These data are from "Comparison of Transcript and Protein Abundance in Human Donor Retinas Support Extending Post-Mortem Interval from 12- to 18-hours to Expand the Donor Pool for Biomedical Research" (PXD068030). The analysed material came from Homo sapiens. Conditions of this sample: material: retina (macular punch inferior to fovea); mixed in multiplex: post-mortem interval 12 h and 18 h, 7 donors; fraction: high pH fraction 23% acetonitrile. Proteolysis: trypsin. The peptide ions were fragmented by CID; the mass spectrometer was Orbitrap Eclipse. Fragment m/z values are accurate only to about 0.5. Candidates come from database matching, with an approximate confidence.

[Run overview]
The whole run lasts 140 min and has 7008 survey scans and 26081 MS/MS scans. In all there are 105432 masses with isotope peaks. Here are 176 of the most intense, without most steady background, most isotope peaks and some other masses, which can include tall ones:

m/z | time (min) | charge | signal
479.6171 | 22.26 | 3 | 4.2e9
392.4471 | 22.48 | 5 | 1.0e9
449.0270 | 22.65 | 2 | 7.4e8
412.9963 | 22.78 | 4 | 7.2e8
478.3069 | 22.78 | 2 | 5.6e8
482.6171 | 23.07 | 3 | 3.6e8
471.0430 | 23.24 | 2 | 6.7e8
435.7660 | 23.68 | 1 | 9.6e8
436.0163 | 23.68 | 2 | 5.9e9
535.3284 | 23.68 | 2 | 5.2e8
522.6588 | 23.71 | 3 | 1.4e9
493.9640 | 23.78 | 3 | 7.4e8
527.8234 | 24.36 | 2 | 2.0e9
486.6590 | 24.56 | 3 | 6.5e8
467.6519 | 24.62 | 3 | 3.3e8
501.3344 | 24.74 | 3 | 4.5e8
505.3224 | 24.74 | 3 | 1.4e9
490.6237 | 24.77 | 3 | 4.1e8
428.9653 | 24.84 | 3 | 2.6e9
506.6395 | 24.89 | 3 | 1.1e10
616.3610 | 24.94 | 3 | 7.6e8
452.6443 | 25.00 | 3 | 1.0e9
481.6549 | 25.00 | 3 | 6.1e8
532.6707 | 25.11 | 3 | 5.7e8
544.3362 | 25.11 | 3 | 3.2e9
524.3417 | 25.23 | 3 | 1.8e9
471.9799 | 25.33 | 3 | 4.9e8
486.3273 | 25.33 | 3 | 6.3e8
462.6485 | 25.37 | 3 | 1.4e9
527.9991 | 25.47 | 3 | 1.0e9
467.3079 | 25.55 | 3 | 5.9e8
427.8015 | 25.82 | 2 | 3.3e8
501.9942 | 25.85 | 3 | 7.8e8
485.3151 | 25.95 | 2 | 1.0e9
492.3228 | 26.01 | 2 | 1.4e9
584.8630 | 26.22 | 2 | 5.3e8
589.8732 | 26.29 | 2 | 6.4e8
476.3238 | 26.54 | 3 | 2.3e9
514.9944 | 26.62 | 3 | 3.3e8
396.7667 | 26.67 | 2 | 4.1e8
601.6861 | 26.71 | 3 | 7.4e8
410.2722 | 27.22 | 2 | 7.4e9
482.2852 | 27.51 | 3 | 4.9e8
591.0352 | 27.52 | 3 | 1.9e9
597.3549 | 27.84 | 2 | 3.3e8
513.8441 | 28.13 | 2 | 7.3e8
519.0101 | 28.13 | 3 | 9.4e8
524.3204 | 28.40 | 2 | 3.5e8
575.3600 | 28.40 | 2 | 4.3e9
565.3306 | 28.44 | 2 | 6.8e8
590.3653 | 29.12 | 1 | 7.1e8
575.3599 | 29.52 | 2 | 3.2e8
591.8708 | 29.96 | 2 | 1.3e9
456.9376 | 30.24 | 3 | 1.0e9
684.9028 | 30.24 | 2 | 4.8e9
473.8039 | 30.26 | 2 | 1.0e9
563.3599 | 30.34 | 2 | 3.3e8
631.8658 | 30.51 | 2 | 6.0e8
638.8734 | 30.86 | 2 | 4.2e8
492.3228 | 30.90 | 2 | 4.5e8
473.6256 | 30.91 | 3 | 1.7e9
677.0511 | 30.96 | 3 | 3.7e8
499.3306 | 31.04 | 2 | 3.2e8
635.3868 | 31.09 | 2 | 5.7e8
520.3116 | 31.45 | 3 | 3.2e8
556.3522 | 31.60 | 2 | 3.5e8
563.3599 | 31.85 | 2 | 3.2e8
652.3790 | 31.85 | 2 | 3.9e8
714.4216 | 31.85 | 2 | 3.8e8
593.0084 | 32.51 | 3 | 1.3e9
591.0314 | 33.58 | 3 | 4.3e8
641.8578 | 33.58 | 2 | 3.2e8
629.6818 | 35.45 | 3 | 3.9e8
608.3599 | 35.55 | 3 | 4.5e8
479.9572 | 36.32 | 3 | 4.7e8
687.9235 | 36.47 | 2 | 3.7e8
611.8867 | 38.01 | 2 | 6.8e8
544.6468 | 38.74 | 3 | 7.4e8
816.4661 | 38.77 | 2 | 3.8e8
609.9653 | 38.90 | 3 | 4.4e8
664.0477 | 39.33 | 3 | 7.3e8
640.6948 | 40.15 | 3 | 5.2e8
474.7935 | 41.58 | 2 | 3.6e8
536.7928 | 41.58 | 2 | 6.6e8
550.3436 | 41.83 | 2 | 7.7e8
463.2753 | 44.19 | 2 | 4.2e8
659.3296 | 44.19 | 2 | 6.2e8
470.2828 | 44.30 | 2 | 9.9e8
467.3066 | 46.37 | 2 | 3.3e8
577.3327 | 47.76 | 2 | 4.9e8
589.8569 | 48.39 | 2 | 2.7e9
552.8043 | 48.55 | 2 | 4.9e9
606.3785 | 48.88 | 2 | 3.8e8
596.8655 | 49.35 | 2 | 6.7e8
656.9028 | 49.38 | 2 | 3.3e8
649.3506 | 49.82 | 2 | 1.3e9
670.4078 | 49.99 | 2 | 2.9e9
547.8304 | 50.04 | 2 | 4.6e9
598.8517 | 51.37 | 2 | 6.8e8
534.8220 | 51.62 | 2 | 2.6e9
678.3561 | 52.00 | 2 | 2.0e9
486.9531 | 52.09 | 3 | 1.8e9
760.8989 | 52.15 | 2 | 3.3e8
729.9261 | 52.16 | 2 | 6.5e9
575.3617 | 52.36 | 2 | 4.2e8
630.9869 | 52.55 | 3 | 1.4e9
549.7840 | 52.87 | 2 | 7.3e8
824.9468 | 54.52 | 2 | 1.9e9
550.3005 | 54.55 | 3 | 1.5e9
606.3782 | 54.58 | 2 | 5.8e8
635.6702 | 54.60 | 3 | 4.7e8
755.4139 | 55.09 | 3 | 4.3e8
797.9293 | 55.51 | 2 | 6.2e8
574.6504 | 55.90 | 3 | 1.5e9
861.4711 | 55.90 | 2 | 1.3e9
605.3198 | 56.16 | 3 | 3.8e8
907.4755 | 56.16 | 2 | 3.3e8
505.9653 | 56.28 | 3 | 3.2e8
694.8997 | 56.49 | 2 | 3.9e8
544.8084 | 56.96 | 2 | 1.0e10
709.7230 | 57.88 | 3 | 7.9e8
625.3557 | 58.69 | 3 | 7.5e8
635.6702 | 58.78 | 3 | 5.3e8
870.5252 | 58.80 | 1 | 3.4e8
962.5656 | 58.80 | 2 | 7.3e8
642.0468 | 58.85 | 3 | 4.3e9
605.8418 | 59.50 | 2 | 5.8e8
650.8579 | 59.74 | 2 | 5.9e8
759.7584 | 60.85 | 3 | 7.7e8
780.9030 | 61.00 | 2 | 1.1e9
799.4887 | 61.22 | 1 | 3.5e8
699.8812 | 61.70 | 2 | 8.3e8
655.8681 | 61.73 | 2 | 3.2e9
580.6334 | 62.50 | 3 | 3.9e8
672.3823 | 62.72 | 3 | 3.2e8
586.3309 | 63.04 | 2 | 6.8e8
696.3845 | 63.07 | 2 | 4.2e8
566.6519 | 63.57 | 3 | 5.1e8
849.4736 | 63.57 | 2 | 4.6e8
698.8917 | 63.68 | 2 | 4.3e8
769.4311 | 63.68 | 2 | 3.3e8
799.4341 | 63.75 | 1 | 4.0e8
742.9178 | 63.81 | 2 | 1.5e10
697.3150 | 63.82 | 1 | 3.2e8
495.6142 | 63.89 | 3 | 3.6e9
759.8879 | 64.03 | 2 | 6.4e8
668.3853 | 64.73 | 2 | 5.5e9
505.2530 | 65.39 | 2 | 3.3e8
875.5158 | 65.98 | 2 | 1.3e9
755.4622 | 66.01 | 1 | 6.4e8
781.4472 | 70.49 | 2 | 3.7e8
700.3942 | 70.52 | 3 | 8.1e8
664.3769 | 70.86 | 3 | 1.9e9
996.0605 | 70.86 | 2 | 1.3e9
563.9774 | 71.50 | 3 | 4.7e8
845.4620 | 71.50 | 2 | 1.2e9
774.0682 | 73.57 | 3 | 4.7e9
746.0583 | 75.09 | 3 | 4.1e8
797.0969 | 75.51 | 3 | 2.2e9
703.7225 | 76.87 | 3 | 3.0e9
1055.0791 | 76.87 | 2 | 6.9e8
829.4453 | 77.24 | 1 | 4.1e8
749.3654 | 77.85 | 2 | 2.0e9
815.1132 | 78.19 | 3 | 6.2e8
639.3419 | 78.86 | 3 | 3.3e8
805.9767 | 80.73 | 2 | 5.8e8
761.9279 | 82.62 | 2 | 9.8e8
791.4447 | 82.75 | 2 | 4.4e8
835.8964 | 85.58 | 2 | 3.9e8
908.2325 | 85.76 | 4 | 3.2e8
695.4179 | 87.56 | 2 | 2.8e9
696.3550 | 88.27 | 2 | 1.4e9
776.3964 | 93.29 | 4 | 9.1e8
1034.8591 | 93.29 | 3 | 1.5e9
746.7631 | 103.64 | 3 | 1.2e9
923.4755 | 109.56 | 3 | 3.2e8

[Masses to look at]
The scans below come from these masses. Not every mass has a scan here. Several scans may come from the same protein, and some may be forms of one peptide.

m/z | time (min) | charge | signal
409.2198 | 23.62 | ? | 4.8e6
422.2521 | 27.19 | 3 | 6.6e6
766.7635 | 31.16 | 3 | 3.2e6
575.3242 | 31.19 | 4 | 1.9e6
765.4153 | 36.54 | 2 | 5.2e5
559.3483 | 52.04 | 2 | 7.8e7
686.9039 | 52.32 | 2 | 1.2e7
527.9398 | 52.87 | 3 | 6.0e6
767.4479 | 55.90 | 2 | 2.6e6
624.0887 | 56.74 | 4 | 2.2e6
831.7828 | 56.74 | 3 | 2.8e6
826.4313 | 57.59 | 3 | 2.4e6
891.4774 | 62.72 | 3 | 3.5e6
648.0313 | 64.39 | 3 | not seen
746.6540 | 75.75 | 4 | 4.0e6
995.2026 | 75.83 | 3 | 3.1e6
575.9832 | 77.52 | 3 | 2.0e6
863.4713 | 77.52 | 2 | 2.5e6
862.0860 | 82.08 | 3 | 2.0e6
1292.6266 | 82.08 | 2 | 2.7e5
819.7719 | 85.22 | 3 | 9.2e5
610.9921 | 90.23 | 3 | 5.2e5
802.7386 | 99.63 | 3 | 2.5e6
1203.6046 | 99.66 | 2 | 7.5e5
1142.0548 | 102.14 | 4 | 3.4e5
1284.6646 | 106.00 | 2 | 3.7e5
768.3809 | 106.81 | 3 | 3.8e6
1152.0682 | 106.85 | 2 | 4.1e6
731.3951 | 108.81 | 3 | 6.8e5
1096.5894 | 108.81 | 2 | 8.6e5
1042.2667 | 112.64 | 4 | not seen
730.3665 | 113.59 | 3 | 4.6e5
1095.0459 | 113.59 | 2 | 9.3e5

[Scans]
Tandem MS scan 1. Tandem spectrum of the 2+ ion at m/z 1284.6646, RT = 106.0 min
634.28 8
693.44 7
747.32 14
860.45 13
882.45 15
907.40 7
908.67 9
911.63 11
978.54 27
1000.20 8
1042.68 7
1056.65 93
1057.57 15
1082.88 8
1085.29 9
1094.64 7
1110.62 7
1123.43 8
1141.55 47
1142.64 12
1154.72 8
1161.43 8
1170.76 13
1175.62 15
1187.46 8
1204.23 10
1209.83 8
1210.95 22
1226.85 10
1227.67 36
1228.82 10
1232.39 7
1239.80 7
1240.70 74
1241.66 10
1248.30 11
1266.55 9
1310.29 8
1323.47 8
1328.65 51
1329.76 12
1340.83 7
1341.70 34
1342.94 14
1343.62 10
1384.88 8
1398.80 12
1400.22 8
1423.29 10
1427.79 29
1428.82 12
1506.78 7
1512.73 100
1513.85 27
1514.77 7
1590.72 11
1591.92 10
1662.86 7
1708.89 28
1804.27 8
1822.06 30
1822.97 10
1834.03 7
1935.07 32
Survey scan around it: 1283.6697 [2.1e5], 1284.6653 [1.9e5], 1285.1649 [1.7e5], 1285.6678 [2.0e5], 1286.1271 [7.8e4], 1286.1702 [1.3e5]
Fragment ions: 634.28 (y6) | 747.32 (y7) | 860.45 (y8) | 907.40 (b6) | 978.54 (b7) | 1056.65 (y10) | 1057.57 (y10 iso1) | 1141.55 (b8) | 1142.64 (b8 iso1) | 1170.76 (y11) | 1227.67 (y12) | 1228.82 (y12 iso1) | 1240.70 (b9) | 1241.66 (b9 iso1) | 1328.65 (y13) | 1329.76 (y13 iso1) | 1341.70 (b10) | 1398.80 (b11) | 1427.79 (y14) | 1428.82 (y14 iso1) | 1512.73 (b12) | 1513.85 (b12 iso1) | 1590.72 (y15) | 1591.92 (y15 iso1) | 1708.89 (b14) | 1822.06 (b15) | 1822.97 (b15 iso1) | 1935.07 (b16)
Peptide call: (tmtpro)-LASDESAYVTGNPVIIDGGWSL
Match confidence: 90%
Lower-ranked matches: none in contention
From: Dehydrogenase/reductase SDR family member 6 (BDH2, Q9BUT1)

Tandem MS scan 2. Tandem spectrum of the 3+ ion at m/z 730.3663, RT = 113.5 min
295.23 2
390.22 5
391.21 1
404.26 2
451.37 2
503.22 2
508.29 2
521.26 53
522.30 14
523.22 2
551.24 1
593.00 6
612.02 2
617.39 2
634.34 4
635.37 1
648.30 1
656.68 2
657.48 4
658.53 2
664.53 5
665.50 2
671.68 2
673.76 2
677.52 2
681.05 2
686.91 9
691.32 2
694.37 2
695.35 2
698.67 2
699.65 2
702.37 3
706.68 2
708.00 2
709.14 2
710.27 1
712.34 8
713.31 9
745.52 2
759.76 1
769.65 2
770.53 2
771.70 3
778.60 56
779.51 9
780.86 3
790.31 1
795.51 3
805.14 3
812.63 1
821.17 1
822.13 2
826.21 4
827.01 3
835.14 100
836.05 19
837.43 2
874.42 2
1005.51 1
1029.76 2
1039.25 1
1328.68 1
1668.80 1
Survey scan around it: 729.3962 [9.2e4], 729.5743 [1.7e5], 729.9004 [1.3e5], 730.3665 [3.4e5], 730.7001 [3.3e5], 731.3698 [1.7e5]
Fragment ions: 404.26 (b1) | 521.26 (y4) | 522.30 (y4 iso1) | 593.00 (b7²⁺) | 634.34 (y5) | 635.37 (y5 iso1) | 657.48 (b8²⁺) | 664.53 (b3) | 665.50 (b3 iso1) | 713.31 (b9-H2O²⁺ or b9-NH3²⁺) | 769.65 (b10-H2O²⁺) | 778.60 (b10²⁺) | 795.51 (b4) | 826.21 (b11-H2O²⁺) | 835.14 (b11²⁺) | 1005.51 (y8) | 1029.76 (b14²⁺) | 1668.80 (b11)
Peptide call: (tmtpro)-VFIMDNC(cam)EELIPEYL
Match confidence: 90%
Lower-ranked matches: none in contention
From: Heat shock protein HSP 90-alpha (HSP90AA1, P07900)

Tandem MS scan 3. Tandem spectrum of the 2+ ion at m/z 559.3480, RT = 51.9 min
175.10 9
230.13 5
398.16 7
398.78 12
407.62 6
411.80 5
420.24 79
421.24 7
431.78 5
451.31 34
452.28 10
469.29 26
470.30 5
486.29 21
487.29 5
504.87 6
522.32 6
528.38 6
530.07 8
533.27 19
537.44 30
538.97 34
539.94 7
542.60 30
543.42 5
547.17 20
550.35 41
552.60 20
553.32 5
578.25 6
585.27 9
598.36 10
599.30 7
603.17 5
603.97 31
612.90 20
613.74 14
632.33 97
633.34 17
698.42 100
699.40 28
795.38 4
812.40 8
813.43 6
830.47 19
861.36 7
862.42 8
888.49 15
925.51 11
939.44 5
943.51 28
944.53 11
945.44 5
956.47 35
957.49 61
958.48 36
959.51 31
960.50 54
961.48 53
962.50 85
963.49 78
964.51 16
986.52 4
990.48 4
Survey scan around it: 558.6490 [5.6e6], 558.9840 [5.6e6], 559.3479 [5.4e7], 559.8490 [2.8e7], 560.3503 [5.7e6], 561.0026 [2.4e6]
Fragment ions: 175.10 (y1) | 420.24 (b1) | 421.24 (b1 iso1) | 469.29 (y4-NH3) | 470.30 (y4-NH3 iso1) | 486.29 (y4) | 487.29 (y4 iso1) | 533.27 (b2) | 550.35 (parent-H2O²⁺) | 585.27 (y5) | 632.33 (b3) | 633.34 (b3 iso1) | 698.42 (y6) | 699.40 (y6 iso1) | 812.40 (b5-H2O) | 830.47 (b5) | 925.51 (b6-H2O) | 943.51 (b6) | 944.53 (b6 iso1)
Peptide call: (tmtpro)-DIVPTLR
Match confidence: 80%
Lower-ranked matches: none in contention
From: 2-hydroxyacyl-CoA lyase 2 (ILVBL, A1L0T0), if the peptide is right

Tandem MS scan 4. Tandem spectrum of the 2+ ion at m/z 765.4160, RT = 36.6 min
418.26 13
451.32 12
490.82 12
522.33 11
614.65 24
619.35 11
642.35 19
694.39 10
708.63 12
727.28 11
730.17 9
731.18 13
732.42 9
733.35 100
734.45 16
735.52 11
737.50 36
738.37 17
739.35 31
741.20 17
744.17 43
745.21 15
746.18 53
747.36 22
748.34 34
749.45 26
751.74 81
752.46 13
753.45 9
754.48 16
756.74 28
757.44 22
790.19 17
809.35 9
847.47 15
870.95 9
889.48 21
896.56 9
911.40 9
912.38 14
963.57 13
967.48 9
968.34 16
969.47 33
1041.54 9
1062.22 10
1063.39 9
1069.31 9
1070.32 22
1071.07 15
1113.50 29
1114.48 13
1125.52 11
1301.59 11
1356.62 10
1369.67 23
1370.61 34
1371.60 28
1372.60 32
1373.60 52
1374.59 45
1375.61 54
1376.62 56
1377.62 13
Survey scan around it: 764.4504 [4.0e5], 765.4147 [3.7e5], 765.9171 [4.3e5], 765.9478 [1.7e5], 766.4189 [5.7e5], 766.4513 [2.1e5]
Fragment ions: 619.35 (b3) | 748.34 (y8) | 754.48 (a4) | 756.74 (parent-H2O²⁺) | 911.40 (y9)
Peptide call: (tmtpro)-TNVYISSSAGAR
Match confidence: 90%
Lower-ranked matches: none in contention
From: Sortilin-related receptor (SORL1, Q92673)

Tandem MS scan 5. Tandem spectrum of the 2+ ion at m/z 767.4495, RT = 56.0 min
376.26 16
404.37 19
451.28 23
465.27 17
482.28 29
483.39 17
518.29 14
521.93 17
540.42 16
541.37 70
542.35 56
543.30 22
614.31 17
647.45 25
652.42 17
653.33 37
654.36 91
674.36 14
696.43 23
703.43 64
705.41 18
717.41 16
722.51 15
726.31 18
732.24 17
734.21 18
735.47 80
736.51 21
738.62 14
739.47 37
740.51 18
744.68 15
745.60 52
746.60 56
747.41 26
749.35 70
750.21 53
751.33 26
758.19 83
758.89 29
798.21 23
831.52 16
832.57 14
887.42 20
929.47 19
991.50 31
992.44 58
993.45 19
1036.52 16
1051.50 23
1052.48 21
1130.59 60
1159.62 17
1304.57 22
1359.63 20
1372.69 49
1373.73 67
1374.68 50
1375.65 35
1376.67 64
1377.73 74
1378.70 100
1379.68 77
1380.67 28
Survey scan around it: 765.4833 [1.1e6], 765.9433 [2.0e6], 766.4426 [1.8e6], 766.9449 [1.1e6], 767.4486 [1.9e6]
Fragment ions: 376.26 (a1) | 404.37 (b1) | 518.29 (b2) | 647.45 (b3) | 674.36 (y6) | 758.19 (parent-H2O²⁺) | 887.42 (y8) | 929.47 (b6-H2O) | 1130.59 (y10) | 1159.62 (b8) | 1359.63 (b10)
Peptide call: (tmtpro)-VNENVSLVISR
Match confidence: 60%
Lower-ranked matches: none in contention
From: COP9 signalosome complex subunit 4 (COPS4, Q9BT78), if the peptide is right

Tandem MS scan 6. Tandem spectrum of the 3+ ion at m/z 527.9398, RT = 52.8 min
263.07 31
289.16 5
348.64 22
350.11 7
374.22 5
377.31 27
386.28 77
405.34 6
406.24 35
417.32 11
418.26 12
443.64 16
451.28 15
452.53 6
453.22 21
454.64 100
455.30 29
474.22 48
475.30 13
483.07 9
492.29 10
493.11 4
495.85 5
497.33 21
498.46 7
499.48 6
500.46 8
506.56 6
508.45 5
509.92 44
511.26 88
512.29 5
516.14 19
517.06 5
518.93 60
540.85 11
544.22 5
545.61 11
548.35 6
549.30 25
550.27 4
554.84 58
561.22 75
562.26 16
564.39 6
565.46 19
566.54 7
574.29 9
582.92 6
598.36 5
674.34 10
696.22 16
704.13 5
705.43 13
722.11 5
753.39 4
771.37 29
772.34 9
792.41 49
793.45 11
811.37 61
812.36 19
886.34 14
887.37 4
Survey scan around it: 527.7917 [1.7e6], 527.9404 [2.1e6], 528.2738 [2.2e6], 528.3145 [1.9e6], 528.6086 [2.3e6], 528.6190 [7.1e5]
Fragment ions: 289.16 (y2) | 377.31 (y7-H2O²⁺) | 386.28 (y7²⁺) | 417.32 (y3) | 418.26 (b1) | 443.64 (y8²⁺) | 454.64 (b5²⁺) | 474.22 (y4) | 475.30 (y4 iso1) | 511.26 (b6²⁺) | 544.22 (y5-NH3) | 549.30 (b2) | 550.27 (b2 iso1) | 554.84 (b7²⁺) | 561.22 (y5) | 562.26 (y5 iso1) | 582.92 (y10²⁺) | 674.34 (y6) | 753.39 (y7-H2O) | 771.37 (y7) | 772.34 (y7 iso1) | 811.37 (b4) | 812.36 (b4 iso1) | 886.34 (y8) | 887.37 (y8 iso1)
Peptide call: (tmtpro)-LMM(ox)DPLSGQNR
Match confidence: 70%
Lower-ranked matches: (tmtpro)-LM(ox)MDPLSGQNR - 30%
Same sequence; the site is what is uncertain.
From: Heterogeneous nuclear ribonucleoprotein R (HNRNPR, O43390)

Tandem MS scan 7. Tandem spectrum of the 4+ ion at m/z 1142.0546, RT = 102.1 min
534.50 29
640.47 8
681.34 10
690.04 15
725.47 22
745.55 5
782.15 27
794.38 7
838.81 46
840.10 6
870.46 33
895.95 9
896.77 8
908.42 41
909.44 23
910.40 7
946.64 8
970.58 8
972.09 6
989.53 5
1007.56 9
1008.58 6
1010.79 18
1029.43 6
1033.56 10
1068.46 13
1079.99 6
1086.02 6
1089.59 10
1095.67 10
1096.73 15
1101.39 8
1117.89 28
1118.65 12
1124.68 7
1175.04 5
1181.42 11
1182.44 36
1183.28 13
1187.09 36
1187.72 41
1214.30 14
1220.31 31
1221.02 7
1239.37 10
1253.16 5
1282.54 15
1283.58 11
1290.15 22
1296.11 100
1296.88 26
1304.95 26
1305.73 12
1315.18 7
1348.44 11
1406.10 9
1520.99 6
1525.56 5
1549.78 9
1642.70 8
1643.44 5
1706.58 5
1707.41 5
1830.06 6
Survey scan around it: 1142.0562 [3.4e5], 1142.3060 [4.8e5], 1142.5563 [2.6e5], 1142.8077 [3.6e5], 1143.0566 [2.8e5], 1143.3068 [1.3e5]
Fragment ions: 534.50 (b5²⁺) | 640.47 (b7²⁺) | 681.34 (y6) | 690.04 (b8²⁺) | 725.47 (b9²⁺) | 782.15 (b10²⁺) | 794.38 (y7) | 838.81 (b11²⁺) | 895.95 (b12²⁺) | 908.42 (y8) | 909.44 (y8 iso1) | 946.64 (b13²⁺) | 989.53 (y9-H2O) | 1007.56 (y9) | 1008.58 (y9 iso1) | 1010.79 (b14²⁺) | 1068.46 (b15²⁺) | 1117.89 (b16²⁺) | 1182.44 (b17²⁺) | 1239.37 (b18²⁺) | 1282.54 (y11) | 1283.58 (y11 iso1) | 1296.11 (b19-H2O²⁺ or b19-NH3²⁺) | 1304.95 (b19²⁺) | 1348.44 (b20²⁺) | 1406.10 (b21²⁺) | 1520.99 (b23²⁺) | 1525.56 (y13) | 1642.70 (b25²⁺) | 1706.58 (b26²⁺)
Peptide call: (tmtpro)-TASAK(tmtpro)PDVALLDTQDVENMSDDDGWQFVNLGDQQSF
Match confidence: 99%
Lower-ranked matches: none in contention
From: Ran-binding protein 6 (RANBP6, O60518)

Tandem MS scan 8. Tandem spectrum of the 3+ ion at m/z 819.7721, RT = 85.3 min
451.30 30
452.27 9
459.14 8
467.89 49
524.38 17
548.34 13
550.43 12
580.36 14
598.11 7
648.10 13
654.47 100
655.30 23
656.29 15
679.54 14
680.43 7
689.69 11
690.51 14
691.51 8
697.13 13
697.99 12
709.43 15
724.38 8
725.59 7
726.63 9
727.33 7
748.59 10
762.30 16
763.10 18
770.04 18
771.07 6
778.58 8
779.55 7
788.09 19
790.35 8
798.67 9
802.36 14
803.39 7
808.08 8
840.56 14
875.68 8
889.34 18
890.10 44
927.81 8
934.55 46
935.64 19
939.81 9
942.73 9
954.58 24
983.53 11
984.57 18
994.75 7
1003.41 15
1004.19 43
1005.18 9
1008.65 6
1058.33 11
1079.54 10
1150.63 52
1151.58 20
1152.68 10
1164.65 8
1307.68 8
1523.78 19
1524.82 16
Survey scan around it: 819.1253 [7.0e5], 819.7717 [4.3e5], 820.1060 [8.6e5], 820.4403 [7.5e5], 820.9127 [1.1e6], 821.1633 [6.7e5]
Fragment ions: 451.30 (y1) | 452.27 (y1 iso1) | 467.89 (y5²⁺) | 524.38 (y6²⁺) | 550.43 (b4) | 580.36 (y2) | 654.47 (y8²⁺) | 709.43 (y3) | 762.30 (b13²⁺) | 790.35 (y11²⁺) | 934.55 (y5) | 935.64 (y5 iso1) | 939.81 (b16²⁺) | 954.58 (y14²⁺) | 1004.19 (b17²⁺) | 1008.65 (b8) | 1079.54 (b9) | 1150.63 (b10) | 1151.58 (b10 iso1) | 1307.68 (y8) | 1523.78 (b13) | 1524.82 (b13 iso1)
Peptide call: WHLLSELEAAPYLPQEEK(tmtpro)
Match confidence: 99%
Lower-ranked matches: none in contention
From: General transcription factor 3C polypeptide 2 (GTF3C2, Q8WUA4)

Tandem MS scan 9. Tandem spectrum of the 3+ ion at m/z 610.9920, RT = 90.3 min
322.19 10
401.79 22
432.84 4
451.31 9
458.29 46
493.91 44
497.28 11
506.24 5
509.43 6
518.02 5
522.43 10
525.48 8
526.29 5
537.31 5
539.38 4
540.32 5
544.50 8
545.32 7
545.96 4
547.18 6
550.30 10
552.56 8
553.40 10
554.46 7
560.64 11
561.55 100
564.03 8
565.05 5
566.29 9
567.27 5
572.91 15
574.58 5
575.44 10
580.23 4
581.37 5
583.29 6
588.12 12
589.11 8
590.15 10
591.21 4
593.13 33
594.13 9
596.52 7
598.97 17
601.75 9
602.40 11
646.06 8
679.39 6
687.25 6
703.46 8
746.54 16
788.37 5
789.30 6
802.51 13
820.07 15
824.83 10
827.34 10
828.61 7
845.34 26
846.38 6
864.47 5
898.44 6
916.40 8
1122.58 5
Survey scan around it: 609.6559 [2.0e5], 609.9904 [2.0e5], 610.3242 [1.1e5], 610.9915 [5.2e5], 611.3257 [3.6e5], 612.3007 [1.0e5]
Fragment ions: 322.19 (y2) | 401.79 (b5²⁺) | 458.29 (b6²⁺ or y8²⁺) | 493.91 (b7²⁺) | 522.43 (b8²⁺) | 572.91 (b9²⁺) | 588.12 (y4) | 687.25 (y5) | 703.46 (b4) | 746.54 (b12-H2O²⁺) | 788.37 (y6) | 802.51 (b5) | 820.07 (b13-H2O²⁺) | 827.34 (y7-H2O) | 845.34 (y7) | 846.38 (y7 iso1) | 916.40 (y8)
Peptide call: (tmtpro)-ADVIVLAGTVC(triox)DFR
Match confidence: 85%
Lower-ranked matches: none in contention
From: 2-hydroxyacyl-CoA lyase 2 (ILVBL, A1L0T0)

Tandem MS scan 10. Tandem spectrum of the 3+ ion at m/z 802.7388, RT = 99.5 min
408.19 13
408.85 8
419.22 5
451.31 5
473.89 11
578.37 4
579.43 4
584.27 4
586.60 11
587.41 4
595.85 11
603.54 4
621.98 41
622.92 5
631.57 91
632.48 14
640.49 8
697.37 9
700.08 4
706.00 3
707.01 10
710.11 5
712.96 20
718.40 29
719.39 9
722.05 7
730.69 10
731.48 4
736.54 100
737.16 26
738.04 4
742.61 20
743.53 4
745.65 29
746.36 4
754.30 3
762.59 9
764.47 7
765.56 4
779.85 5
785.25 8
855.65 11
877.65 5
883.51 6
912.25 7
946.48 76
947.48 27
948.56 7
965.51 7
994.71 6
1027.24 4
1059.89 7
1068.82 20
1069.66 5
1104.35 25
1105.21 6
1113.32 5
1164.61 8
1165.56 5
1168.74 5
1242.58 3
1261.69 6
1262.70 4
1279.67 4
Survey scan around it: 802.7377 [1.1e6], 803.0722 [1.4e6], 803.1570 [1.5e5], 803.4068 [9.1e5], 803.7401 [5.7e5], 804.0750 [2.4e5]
Fragment ions: 408.19 (b5²⁺) | 419.22 (b1) | 473.89 (b6²⁺) | 584.27 (y5) | 603.54 (b3) | 621.98 (b9²⁺) | 697.37 (y6) | 706.00 (b11²⁺) | 718.40 (b4) | 719.39 (b4 iso1) | 762.59 (b12²⁺) | 855.65 (b13²⁺) | 883.51 (y7) | 946.48 (b6) | 947.48 (b6 iso1) | 1027.24 (b16²⁺) | 1068.82 (b17-H2O²⁺) | 1104.35 (b18-H2O²⁺) | 1113.32 (b18²⁺) | 1164.61 (y10) | 1165.56 (y10 iso1) | 1242.58 (b9)
Peptide call: (tmtpro)-NPSDPMPQAPALWIETTAY
Match confidence: 90%
Lower-ranked matches: none in contention
From: Complement C4-A (C4A, P0C0L4) (or a close relative)

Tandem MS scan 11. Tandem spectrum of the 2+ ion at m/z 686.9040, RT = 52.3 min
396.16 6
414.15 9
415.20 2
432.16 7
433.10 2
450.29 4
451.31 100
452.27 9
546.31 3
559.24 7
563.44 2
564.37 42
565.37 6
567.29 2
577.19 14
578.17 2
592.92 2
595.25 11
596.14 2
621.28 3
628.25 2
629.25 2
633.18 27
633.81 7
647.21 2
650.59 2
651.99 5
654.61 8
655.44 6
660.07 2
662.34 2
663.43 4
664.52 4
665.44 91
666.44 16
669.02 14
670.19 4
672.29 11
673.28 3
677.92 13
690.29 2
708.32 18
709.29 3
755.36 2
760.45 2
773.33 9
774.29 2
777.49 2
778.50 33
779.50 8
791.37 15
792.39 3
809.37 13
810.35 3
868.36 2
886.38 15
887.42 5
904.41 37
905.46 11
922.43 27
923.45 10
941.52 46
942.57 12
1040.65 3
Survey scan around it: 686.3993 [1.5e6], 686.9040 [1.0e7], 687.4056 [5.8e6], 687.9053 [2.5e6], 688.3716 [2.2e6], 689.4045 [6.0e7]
Fragment ions: 414.15 (b5-H2O) | 415.20 (b5-H2O iso1) | 432.16 (b5) | 433.10 (b5 iso1) | 451.31 (y1) | 452.27 (y1 iso1) | 546.31 (y2-H2O) | 564.37 (y2) | 565.37 (y2 iso1) | 577.19 (b6-H2O) | 592.92 (y8²⁺) | 595.25 (b6) | 596.14 (b6 iso1) | 665.44 (y3) | 666.44 (y3 iso1) | 677.92 (parent-H2O²⁺) | 690.29 (b7-H2O) | 708.32 (b7) | 709.29 (b7 iso1) | 760.45 (y4-H2O) | 778.50 (y4) | 779.50 (y4 iso1) | 791.37 (b8-H2O) | 792.39 (b8-H2O iso1) | 809.37 (b8) | 810.35 (b8 iso1) | 904.41 (b9-H2O) | 905.46 (b9-H2O iso1) | 922.43 (b9) | 923.45 (b9 iso1) | 941.52 (y5) | 942.57 (y5 iso1) | 1040.65 (y6)
Peptide call: TSGSVYITLK(tmtpro)
Match confidence: 99%
Lower-ranked matches: none in contention
From: Signal recognition particle 14 kDa protein (SRP14, P37108)

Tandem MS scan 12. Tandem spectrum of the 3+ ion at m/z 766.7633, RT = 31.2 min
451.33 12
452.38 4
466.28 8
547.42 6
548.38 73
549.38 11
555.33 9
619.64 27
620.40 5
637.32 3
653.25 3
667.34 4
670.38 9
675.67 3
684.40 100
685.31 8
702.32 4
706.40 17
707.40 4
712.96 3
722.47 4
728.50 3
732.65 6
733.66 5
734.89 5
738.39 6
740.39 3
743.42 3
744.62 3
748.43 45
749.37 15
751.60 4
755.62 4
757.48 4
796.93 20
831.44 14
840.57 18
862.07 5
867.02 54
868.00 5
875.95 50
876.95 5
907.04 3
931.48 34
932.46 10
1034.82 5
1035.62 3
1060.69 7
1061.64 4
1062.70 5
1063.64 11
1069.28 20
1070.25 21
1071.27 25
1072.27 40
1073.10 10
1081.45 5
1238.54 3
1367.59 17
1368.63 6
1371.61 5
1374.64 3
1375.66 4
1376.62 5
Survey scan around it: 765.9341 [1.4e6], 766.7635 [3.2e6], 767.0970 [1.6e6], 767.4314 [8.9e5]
Fragment ions: 451.33 (y1) | 452.38 (y1 iso1) | 466.28 (y6²⁺) | 548.38 (y2) | 549.38 (y2 iso1) | 555.33 (b4²⁺) | 619.64 (y3 or b5²⁺) | 684.40 (b6²⁺) | 706.40 (y4) | 707.40 (y4 iso1) | 796.93 (b8²⁺) | 831.44 (b9-H2O²⁺) | 840.57 (b9²⁺) | 867.02 (b10-H2O²⁺) | 875.95 (b10²⁺) | 931.48 (y6) | 932.46 (y6 iso1) | 1060.69 (y7) | 1061.64 (y7 iso1) | 1367.59 (b6) | 1368.63 (b6 iso1)
Peptide call: (tmtpro)-K(tmtpro)ENEEEPQSAPK(tmtpro)
Match confidence: 99%
Lower-ranked matches: none in contention
From: Transcription elongation factor A protein-like 1 (TCEAL1, Q15170)

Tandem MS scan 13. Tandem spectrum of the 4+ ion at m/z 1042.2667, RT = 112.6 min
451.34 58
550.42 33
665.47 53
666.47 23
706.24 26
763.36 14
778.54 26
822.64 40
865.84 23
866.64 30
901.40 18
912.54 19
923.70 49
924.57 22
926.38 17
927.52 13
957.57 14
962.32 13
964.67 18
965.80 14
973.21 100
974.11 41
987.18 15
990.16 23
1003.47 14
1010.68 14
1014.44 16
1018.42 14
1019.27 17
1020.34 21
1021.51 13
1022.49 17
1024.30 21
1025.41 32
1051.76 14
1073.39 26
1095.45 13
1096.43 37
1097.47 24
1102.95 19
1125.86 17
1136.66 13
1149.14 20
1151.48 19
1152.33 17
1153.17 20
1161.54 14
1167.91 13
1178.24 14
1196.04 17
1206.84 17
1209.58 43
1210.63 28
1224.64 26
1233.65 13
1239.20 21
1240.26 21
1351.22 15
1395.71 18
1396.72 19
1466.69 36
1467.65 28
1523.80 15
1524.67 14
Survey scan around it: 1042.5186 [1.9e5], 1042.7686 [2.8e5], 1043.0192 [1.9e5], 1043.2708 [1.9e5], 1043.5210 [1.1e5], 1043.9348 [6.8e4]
Fragment ions: 451.34 (y1) | 550.42 (y2) | 665.47 (y3) | 666.47 (y3 iso1) | 706.24 (b6) | 763.36 (b7) | 778.54 (y4) | 822.64 (y12²⁺) | 923.70 (y14²⁺) | 926.38 (b8) | 973.21 (y15²⁺) | 1025.41 (b9) | 1096.43 (b10) | 1097.47 (b10 iso1) | 1209.58 (b11) | 1210.63 (b11 iso1) | 1224.64 (y20²⁺) | 1395.71 (b13) | 1396.72 (b13 iso1) | 1466.69 (b14) | 1523.80 (b15) | 1524.67 (b15 iso1)
Peptide call: (ac)-MDTC(cam)GVGYVALGEAGPVGNMTVVDSPGQEVLNQLDVK(tmtpro)
Match confidence: 99%
Lower-ranked matches: none in contention
From: General transcription factor 3C polypeptide 2 (GTF3C2, Q8WUA4)

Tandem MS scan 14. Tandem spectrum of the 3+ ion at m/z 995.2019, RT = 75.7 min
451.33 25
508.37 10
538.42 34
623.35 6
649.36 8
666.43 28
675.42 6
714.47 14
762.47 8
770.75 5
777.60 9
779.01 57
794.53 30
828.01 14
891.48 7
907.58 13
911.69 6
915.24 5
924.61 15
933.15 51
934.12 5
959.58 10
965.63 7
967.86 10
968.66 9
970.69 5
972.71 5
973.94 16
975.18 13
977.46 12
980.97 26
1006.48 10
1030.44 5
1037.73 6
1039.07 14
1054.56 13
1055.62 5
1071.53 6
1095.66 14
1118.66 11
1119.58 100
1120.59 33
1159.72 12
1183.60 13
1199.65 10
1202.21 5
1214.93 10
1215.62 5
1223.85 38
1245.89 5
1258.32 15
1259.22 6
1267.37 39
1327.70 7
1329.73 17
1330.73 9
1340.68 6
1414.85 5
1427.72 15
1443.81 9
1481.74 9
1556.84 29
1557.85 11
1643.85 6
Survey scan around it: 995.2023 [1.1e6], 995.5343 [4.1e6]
Fragment ions: 451.33 (y1) | 538.42 (y2) | 649.36 (y3-NH3) | 666.43 (y3) | 675.42 (b4) | 714.47 (y9²⁺) | 762.47 (b5) | 779.01 (b12²⁺) | 794.53 (y4) | 828.01 (y11²⁺) | 891.48 (b6) | 907.58 (y5) | 933.15 (y13²⁺) | 965.63 (b15²⁺) | 1006.48 (b7) | 1039.07 (b16²⁺) | 1054.56 (y6) | 1055.62 (y6 iso1) | 1095.66 (b17²⁺) | 1119.58 (b8) | 1120.59 (b8 iso1) | 1159.72 (b18²⁺) | 1183.60 (y7) | 1199.65 (b9-NH3) | 1223.85 (b19²⁺) | 1258.32 (b20-H2O²⁺) | 1267.37 (b20²⁺) | 1329.73 (b10) | 1330.73 (b10 iso1) | 1340.68 (y8) | 1427.72 (y9) | 1443.81 (b11) | 1556.84 (b12) | 1557.85 (b12 iso1) | 1643.85 (b13)
Peptide call: (tmtpro)-GVVDSEDLPLNISR(cit)EM(ox)LQQSK(tmtpro)
Match confidence: 90%
Lower-ranked matches: none in contention
From: Heat shock protein HSP 90-alpha (HSP90AA1, P07900) (or a close relative)

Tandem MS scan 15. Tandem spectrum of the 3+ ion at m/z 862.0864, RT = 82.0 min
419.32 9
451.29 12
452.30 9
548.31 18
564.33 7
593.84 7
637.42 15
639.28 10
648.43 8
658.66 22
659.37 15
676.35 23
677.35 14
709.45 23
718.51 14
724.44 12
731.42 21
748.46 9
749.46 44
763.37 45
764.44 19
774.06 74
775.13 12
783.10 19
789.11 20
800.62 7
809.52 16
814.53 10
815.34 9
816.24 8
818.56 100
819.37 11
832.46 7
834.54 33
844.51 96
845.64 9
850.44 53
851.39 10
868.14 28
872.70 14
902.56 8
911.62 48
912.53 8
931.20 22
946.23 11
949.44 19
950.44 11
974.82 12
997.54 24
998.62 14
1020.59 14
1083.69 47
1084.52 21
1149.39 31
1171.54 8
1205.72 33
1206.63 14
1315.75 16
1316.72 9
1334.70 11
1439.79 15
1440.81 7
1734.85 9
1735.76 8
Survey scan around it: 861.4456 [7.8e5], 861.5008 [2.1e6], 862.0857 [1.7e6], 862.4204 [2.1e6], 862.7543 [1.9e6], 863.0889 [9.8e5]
Fragment ions: 419.32 (y3) | 548.31 (y4) | 676.35 (y5) | 709.45 (b10-H2O²⁺) | 718.51 (b10²⁺) | 763.37 (y6) | 764.44 (y6 iso1) | 774.06 (b11-H2O²⁺) | 783.10 (b11²⁺) | 809.52 (b12-H2O²⁺) | 818.56 (b12²⁺) | 832.46 (y7-H2O) | 850.44 (y7) | 851.39 (y7 iso1) | 868.14 (b13²⁺) | 902.56 (b14-H2O²⁺) | 911.62 (b14²⁺) | 949.44 (y8) | 950.44 (y8 iso1) | 997.54 (b6) | 998.62 (b6 iso1) | 1020.59 (y9) | 1083.69 (b17²⁺) | 1149.39 (b18²⁺ or y10) | 1171.54 (b8) | 1205.72 (b19²⁺) | 1334.70 (b9) | 1734.85 (b13) | 1735.76 (b13 iso1)
Peptide call: (tmtpro)-FSEDTLSSYTEAVSSQEMLR
Match confidence: 99%
Lower-ranked matches: none in contention
From: Transmembrane protein 94 (TMEM94, Q12767)

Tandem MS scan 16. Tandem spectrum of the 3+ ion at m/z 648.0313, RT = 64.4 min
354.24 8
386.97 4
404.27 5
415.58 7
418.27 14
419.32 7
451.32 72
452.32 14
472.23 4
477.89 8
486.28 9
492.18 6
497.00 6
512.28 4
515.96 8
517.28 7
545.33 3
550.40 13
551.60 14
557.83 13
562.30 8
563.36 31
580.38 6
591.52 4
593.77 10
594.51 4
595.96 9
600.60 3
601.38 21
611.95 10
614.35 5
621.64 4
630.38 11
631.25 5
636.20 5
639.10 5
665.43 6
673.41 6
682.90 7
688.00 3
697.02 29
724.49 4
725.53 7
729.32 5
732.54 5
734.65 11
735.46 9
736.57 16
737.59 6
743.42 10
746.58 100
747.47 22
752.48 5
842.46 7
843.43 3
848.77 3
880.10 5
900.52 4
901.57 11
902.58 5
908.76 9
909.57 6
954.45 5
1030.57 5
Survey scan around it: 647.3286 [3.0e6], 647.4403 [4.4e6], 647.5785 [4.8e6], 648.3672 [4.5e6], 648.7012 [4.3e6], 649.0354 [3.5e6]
Fragment ions: 404.27 (b1) | 451.32 (y1) | 452.32 (y1 iso1) | 517.28 (b2) | 550.40 (y2) | 595.96 (b8²⁺) | 630.38 (b3) | 631.25 (b3 iso1) | 665.43 (y3) | 697.02 (b10²⁺) | 746.58 (b11²⁺) | 752.48 (y4) | 901.57 (b6) | 902.58 (b6 iso1) | 1030.57 (b7)
Peptide call: (tmtpro)-VLIDGVEC(cam)SDVK(tmtpro)
Match confidence: 99%
Lower-ranked matches: none in contention
From: Phosphofurin acidic cluster sorting protein 2 (PACS2, Q86VP3)

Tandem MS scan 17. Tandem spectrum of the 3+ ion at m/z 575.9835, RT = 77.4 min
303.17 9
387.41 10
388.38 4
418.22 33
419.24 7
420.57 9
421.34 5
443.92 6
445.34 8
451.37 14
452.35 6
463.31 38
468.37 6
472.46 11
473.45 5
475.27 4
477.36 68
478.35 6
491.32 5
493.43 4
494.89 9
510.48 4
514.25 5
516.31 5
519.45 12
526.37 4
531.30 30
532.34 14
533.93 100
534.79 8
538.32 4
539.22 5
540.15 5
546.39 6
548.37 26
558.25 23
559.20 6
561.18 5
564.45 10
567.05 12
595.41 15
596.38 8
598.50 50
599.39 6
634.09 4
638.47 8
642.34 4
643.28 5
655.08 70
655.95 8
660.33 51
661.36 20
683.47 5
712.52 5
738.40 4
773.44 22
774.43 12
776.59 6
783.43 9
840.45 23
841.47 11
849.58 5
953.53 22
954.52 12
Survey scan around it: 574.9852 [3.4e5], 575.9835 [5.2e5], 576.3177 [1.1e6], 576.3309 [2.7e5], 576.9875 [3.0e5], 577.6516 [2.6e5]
Fragment ions: 303.17 (y2) | 387.41 (y6²⁺) | 418.22 (y3) | 419.24 (y3 iso1) | 443.92 (y7²⁺) | 463.31 (y8-H2O²⁺) | 472.46 (y8²⁺) | 477.36 (b6²⁺) | 514.25 (y4-NH3) | 531.30 (y4) | 532.34 (y4 iso1) | 533.93 (b7²⁺) | 598.50 (b8²⁺) | 643.28 (y5-NH3) | 655.08 (b9²⁺) | 660.33 (y5) | 661.36 (y5 iso1) | 712.52 (b10²⁺) | 773.44 (y6) | 774.43 (y6 iso1) | 776.59 (b11²⁺) | 783.43 (b4) | 840.45 (b5) | 841.47 (b5 iso1) | 953.53 (b6) | 954.52 (b6 iso1)
Peptide call: (tmtpro)-YDSLGLLELDQR
Match confidence: 99%
Lower-ranked matches: none in contention
From: RAC-beta serine/threonine-protein kinase (AKT2, P31751)

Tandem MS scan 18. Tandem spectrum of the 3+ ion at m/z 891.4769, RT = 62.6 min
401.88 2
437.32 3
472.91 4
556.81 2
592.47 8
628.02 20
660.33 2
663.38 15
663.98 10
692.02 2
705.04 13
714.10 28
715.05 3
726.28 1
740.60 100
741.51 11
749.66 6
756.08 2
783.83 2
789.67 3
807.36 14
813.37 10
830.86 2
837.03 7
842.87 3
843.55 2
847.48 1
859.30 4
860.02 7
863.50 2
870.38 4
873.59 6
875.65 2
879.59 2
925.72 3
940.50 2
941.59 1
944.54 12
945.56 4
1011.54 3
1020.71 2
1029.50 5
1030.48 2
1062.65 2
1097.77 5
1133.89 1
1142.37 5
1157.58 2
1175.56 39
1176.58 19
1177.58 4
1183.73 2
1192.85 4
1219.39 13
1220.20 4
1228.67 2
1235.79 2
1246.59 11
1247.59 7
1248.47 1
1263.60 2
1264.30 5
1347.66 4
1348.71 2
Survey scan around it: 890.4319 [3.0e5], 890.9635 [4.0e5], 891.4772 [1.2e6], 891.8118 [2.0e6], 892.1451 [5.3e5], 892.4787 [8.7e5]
Fragment ions: 592.47 (b12²⁺) | 628.02 (b13²⁺) | 663.38 (b14²⁺) | 705.04 (b15-H2O²⁺) | 714.10 (b15²⁺) | 740.60 (b16-H2O²⁺) | 749.66 (b16²⁺) | 859.30 (y10-NH3) | 873.59 (b8) | 944.54 (b9) | 945.56 (b9 iso1) | 1011.54 (b22-H2O²⁺) | 1097.77 (b24-H2O²⁺) | 1142.37 (b25²⁺) | 1175.56 (y13) | 1176.58 (y13 iso1) | 1192.85 (b26²⁺) | 1219.39 (b27-H2O²⁺) | 1246.59 (y14) | 1247.59 (y14 iso1) | 1347.66 (y15) | 1348.71 (y15 iso1)
Peptide call: (tmtpro)-AAAAAAAAAPAAAATAPTTAATTAATAAQ
Match confidence: 90%
Lower-ranked matches: none in contention
From: Signal recognition particle 14 kDa protein (SRP14, P37108)

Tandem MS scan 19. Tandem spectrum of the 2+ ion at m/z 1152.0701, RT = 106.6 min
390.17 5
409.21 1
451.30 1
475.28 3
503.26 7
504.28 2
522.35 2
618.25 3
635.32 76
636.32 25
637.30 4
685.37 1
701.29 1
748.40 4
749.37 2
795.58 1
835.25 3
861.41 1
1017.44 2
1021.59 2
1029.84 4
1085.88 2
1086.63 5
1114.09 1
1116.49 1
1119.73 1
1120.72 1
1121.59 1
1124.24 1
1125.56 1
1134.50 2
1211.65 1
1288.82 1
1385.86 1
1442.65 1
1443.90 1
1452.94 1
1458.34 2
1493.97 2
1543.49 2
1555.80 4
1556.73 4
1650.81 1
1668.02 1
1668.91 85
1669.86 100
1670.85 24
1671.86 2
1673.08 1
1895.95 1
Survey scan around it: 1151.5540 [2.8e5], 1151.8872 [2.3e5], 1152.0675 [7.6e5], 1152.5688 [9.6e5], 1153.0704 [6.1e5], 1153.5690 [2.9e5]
Relative to scan 2, the neutral mass is about 114.05 Da heavier. Shared peaks include that scan's b11. Moved by the same mass: that scan's y4 to 635.32 (y5 here), y5 to 748.40 (y6 here).
Fragment ions: 618.25 (y5-NH3) | 635.32 (y5) | 636.32 (y5 iso1) | 748.40 (y6) | 749.37 (y6 iso1) | 1555.80 (b10) | 1556.73 (b10 iso1) | 1668.91 (b11) | 1669.86 (b11 iso1)
Peptide call: (tmtpro)-VFIMDNC(cam)EELIPEYLN
Match confidence: 90%
Lower-ranked matches: none in contention
From: Heat shock protein HSP 90-alpha (HSP90AA1, P07900)

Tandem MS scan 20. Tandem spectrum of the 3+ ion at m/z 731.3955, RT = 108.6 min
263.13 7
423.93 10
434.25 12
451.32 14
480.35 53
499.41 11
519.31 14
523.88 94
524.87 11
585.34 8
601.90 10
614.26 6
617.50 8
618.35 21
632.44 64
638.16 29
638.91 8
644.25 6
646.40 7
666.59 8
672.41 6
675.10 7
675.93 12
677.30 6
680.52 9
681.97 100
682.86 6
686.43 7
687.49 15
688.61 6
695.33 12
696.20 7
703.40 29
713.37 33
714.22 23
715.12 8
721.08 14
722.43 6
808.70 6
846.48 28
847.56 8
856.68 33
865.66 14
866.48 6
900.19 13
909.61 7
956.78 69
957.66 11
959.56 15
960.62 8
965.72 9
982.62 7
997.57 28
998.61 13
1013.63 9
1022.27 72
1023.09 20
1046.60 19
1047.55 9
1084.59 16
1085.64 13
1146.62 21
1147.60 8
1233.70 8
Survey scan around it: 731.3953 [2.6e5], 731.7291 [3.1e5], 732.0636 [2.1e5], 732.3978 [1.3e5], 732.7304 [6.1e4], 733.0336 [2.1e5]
Fragment ions: 263.13 (y2) | 423.93 (b5²⁺) | 434.25 (b1) | 480.35 (b6²⁺) | 523.88 (b7²⁺) | 632.44 (b3) | 677.30 (y6) | 680.52 (b10²⁺) | 713.37 (b4-H2O) | 721.08 (b11-H2O²⁺) | 722.43 (y14-H2O²⁺) | 846.48 (b5) | 847.56 (b5 iso1) | 856.68 (b14-H2O²⁺) | 865.66 (b14²⁺) | 900.19 (b15-H2O²⁺) | 956.78 (b16-H2O²⁺) | 959.56 (b6) | 960.62 (b6 iso1) | 965.72 (b16²⁺) | 1022.27 (b17²⁺) | 1046.60 (b7) | 1047.55 (b7 iso1) | 1146.62 (y11) | 1147.60 (y11 iso1) | 1233.70 (y12)
Peptide call: (tmtpro)-EPTVDISPDTVGTLSLIM
Match confidence: 90%
Lower-ranked matches: none in contention
From: Programmed cell death 6-interacting protein (PDCD6IP, Q8WUM4)

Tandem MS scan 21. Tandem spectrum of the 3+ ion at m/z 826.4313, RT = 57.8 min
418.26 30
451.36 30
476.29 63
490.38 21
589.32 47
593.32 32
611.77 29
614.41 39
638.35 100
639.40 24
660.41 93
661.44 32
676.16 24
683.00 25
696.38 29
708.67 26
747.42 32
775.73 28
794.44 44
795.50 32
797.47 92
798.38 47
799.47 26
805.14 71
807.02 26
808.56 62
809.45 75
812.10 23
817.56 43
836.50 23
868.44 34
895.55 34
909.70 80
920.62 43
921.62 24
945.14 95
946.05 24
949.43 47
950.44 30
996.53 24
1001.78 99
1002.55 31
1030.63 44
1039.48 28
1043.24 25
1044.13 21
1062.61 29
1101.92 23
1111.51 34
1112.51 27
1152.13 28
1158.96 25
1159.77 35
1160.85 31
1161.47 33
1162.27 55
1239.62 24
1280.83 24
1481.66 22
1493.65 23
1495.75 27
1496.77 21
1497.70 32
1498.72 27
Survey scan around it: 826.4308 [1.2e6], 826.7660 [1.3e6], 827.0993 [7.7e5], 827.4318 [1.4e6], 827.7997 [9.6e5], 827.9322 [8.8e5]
Fragment ions: 418.26 (b1) | 476.29 (y4) | 589.32 (y5) | 611.77 (y11-NH3²⁺ or y11-H2O²⁺) | 638.35 (b3) | 639.40 (b3 iso1) | 660.41 (y6) | 661.44 (y6 iso1) | 797.47 (y7) | 798.38 (y7 iso1) | 836.50 (b5) | 868.44 (y8) | 909.70 (b13²⁺) | 920.62 (y16²⁺) | 945.14 (b14²⁺) | 949.43 (b6) | 950.44 (b6 iso1) | 996.53 (y9) | 1001.78 (b15²⁺ or y17²⁺) | 1030.63 (y18²⁺) | 1101.92 (b17²⁺) | 1111.51 (y10) | 1112.51 (y10 iso1) | 1152.13 (b18²⁺) | 1239.62 (y11) | 1481.66 (b10)
Peptide call: (tmtpro)-LGYPTLC(cam)EQDQAHAITVTR
Match confidence: 99%
Lower-ranked matches: none in contention
From: Mitochondrial Rho GTPase 2 (RHOT2, Q8IXI1)

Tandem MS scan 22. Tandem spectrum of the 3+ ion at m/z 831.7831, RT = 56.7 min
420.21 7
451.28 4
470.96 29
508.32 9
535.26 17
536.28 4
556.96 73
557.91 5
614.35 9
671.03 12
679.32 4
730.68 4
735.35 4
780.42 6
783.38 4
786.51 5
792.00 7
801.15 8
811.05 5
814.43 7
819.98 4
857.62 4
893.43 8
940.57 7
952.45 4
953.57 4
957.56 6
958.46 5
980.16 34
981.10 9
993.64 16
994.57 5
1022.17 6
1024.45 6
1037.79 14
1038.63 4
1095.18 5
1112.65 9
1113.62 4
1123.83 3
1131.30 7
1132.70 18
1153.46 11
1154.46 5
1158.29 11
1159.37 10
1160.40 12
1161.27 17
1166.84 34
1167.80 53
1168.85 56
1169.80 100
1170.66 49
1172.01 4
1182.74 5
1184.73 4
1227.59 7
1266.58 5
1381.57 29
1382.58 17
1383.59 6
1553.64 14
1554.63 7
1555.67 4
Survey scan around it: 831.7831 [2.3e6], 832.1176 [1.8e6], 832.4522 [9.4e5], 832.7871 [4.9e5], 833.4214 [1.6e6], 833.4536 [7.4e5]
Fragment ions: 420.21 (b1) | 451.28 (y1) | 470.96 (y3²⁺) | 508.32 (y2) | 535.26 (b2) | 536.28 (b2 iso1) | 556.96 (y5²⁺) | 614.35 (y6²⁺) | 671.03 (y7²⁺) | 679.32 (b4) | 735.35 (y8²⁺) | 780.42 (b5) | 792.00 (y9-H2O²⁺) | 801.15 (y9²⁺) | 857.62 (y10²⁺) | 893.43 (b6) | 940.57 (y3) | 980.16 (y13²⁺) | 993.64 (b13²⁺) | 1022.17 (b14²⁺) | 1024.45 (b7) | 1037.79 (y14²⁺) | 1112.65 (y5) | 1113.62 (y5 iso1) | 1153.46 (b8) | 1154.46 (b8 iso1) | 1227.59 (y6) | 1266.58 (b9) | 1381.57 (b10) | 1382.58 (b10 iso1) | 1553.64 (b12) | 1554.63 (b12 iso1)
Peptide call: (tmtpro)-DDGSTLMEIDGDK(tmtpro)GK(tmtpro)
Match confidence: 99%
Lower-ranked matches: none in contention
From: Actin-like protein 6A (ACTL6A, O96019)

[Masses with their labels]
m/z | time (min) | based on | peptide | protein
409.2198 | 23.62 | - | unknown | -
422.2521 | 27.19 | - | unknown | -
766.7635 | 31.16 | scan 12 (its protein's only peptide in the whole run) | (tmtpro)-K(tmtpro)ENEEEPQSAPK(tmtpro) | TCEAL1 (rests on one peptide)
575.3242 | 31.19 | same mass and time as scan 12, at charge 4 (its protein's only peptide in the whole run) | (tmtpro)-K(tmtpro)ENEEEPQSAPK(tmtpro) | TCEAL1 (rests on one peptide)
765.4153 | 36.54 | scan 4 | (tmtpro)-TNVYISSSAGAR | SORL1
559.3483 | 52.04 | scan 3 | (tmtpro)-DIVPTLR (uncertain) | ILVBL, if the peptide is right
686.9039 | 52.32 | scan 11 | TSGSVYITLK(tmtpro) | SRP14
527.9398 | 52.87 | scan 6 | (tmtpro)-LMM(ox)DPLSGQNR (site uncertain) | HNRNPR
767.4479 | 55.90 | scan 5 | (tmtpro)-VNENVSLVISR (uncertain) | COPS4, if the peptide is right
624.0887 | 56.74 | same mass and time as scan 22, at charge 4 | (tmtpro)-DDGSTLMEIDGDK(tmtpro)GK(tmtpro) | ACTL6A
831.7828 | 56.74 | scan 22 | (tmtpro)-DDGSTLMEIDGDK(tmtpro)GK(tmtpro) | ACTL6A
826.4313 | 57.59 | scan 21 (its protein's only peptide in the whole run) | (tmtpro)-LGYPTLC(cam)EQDQAHAITVTR | RHOT2 (rests on one peptide)
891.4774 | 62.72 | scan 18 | (tmtpro)-AAAAAAAAAPAAAATAPTTAATTAATAAQ | SRP14
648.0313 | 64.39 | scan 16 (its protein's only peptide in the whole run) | (tmtpro)-VLIDGVEC(cam)SDVK(tmtpro) | PACS2 (rests on one peptide)
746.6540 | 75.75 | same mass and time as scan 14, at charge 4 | (tmtpro)-GVVDSEDLPLNISR(cit)EM(ox)LQQSK(tmtpro) | HSP90AA1 (or a close relative)
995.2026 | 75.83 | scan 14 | (tmtpro)-GVVDSEDLPLNISR(cit)EM(ox)LQQSK(tmtpro) | HSP90AA1 (or a close relative)
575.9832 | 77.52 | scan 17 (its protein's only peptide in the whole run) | (tmtpro)-YDSLGLLELDQR | AKT2 (rests on one peptide)
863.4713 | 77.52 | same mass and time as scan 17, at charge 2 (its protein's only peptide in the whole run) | (tmtpro)-YDSLGLLELDQR | AKT2 (rests on one peptide)
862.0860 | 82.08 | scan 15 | (tmtpro)-FSEDTLSSYTEAVSSQEMLR | TMEM94
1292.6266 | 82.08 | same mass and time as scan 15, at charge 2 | (tmtpro)-FSEDTLSSYTEAVSSQEMLR | TMEM94
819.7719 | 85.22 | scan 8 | WHLLSELEAAPYLPQEEK(tmtpro) | GTF3C2
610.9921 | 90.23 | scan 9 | (tmtpro)-ADVIVLAGTVC(triox)DFR | ILVBL
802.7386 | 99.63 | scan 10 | (tmtpro)-NPSDPMPQAPALWIETTAY | C4A (or a close relative)
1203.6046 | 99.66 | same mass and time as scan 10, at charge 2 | (tmtpro)-NPSDPMPQAPALWIETTAY | C4A (or a close relative)
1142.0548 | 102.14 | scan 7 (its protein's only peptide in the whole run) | (tmtpro)-TASAK(tmtpro)PDVALLDTQDVENMSDDDGWQFVNLGDQQSF | RANBP6 (rests on one peptide)
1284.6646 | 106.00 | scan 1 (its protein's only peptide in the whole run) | (tmtpro)-LASDESAYVTGNPVIIDGGWSL | BDH2 (rests on one peptide)
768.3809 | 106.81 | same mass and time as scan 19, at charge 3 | (tmtpro)-VFIMDNC(cam)EELIPEYLN | HSP90AA1
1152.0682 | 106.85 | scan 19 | (tmtpro)-VFIMDNC(cam)EELIPEYLN | HSP90AA1
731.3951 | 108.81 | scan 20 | (tmtpro)-EPTVDISPDTVGTLSLIM | PDCD6IP
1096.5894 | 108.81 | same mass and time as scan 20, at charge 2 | (tmtpro)-EPTVDISPDTVGTLSLIM | PDCD6IP
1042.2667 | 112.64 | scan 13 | (ac)-MDTC(cam)GVGYVALGEAGPVGNMTVVDSPGQEVLNQLDVK(tmtpro) | GTF3C2
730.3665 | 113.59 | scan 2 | (tmtpro)-VFIMDNC(cam)EELIPEYL | HSP90AA1
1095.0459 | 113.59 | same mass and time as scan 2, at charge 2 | (tmtpro)-VFIMDNC(cam)EELIPEYL | HSP90AA1

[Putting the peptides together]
- Scans 2, 14 and 19: 3 peptides of Heat shock protein HSP 90-alpha (HSP90AA1, P07900). These scans cover residues 368-383 and 387-407 of its 732 residues. 1 of the peptides could also come from a close relative.
- Scans 8 and 13: 2 peptides of General transcription factor 3C polypeptide 2 (GTF3C2, Q8WUA4). These scans cover residues 1-37 and 337-354 of its 911 residues.
- Scans 11 and 18: 2 peptides of Signal recognition particle 14 kDa protein (SRP14, P37108). These scans cover residues 22-31 and 108-136 of its 136 residues.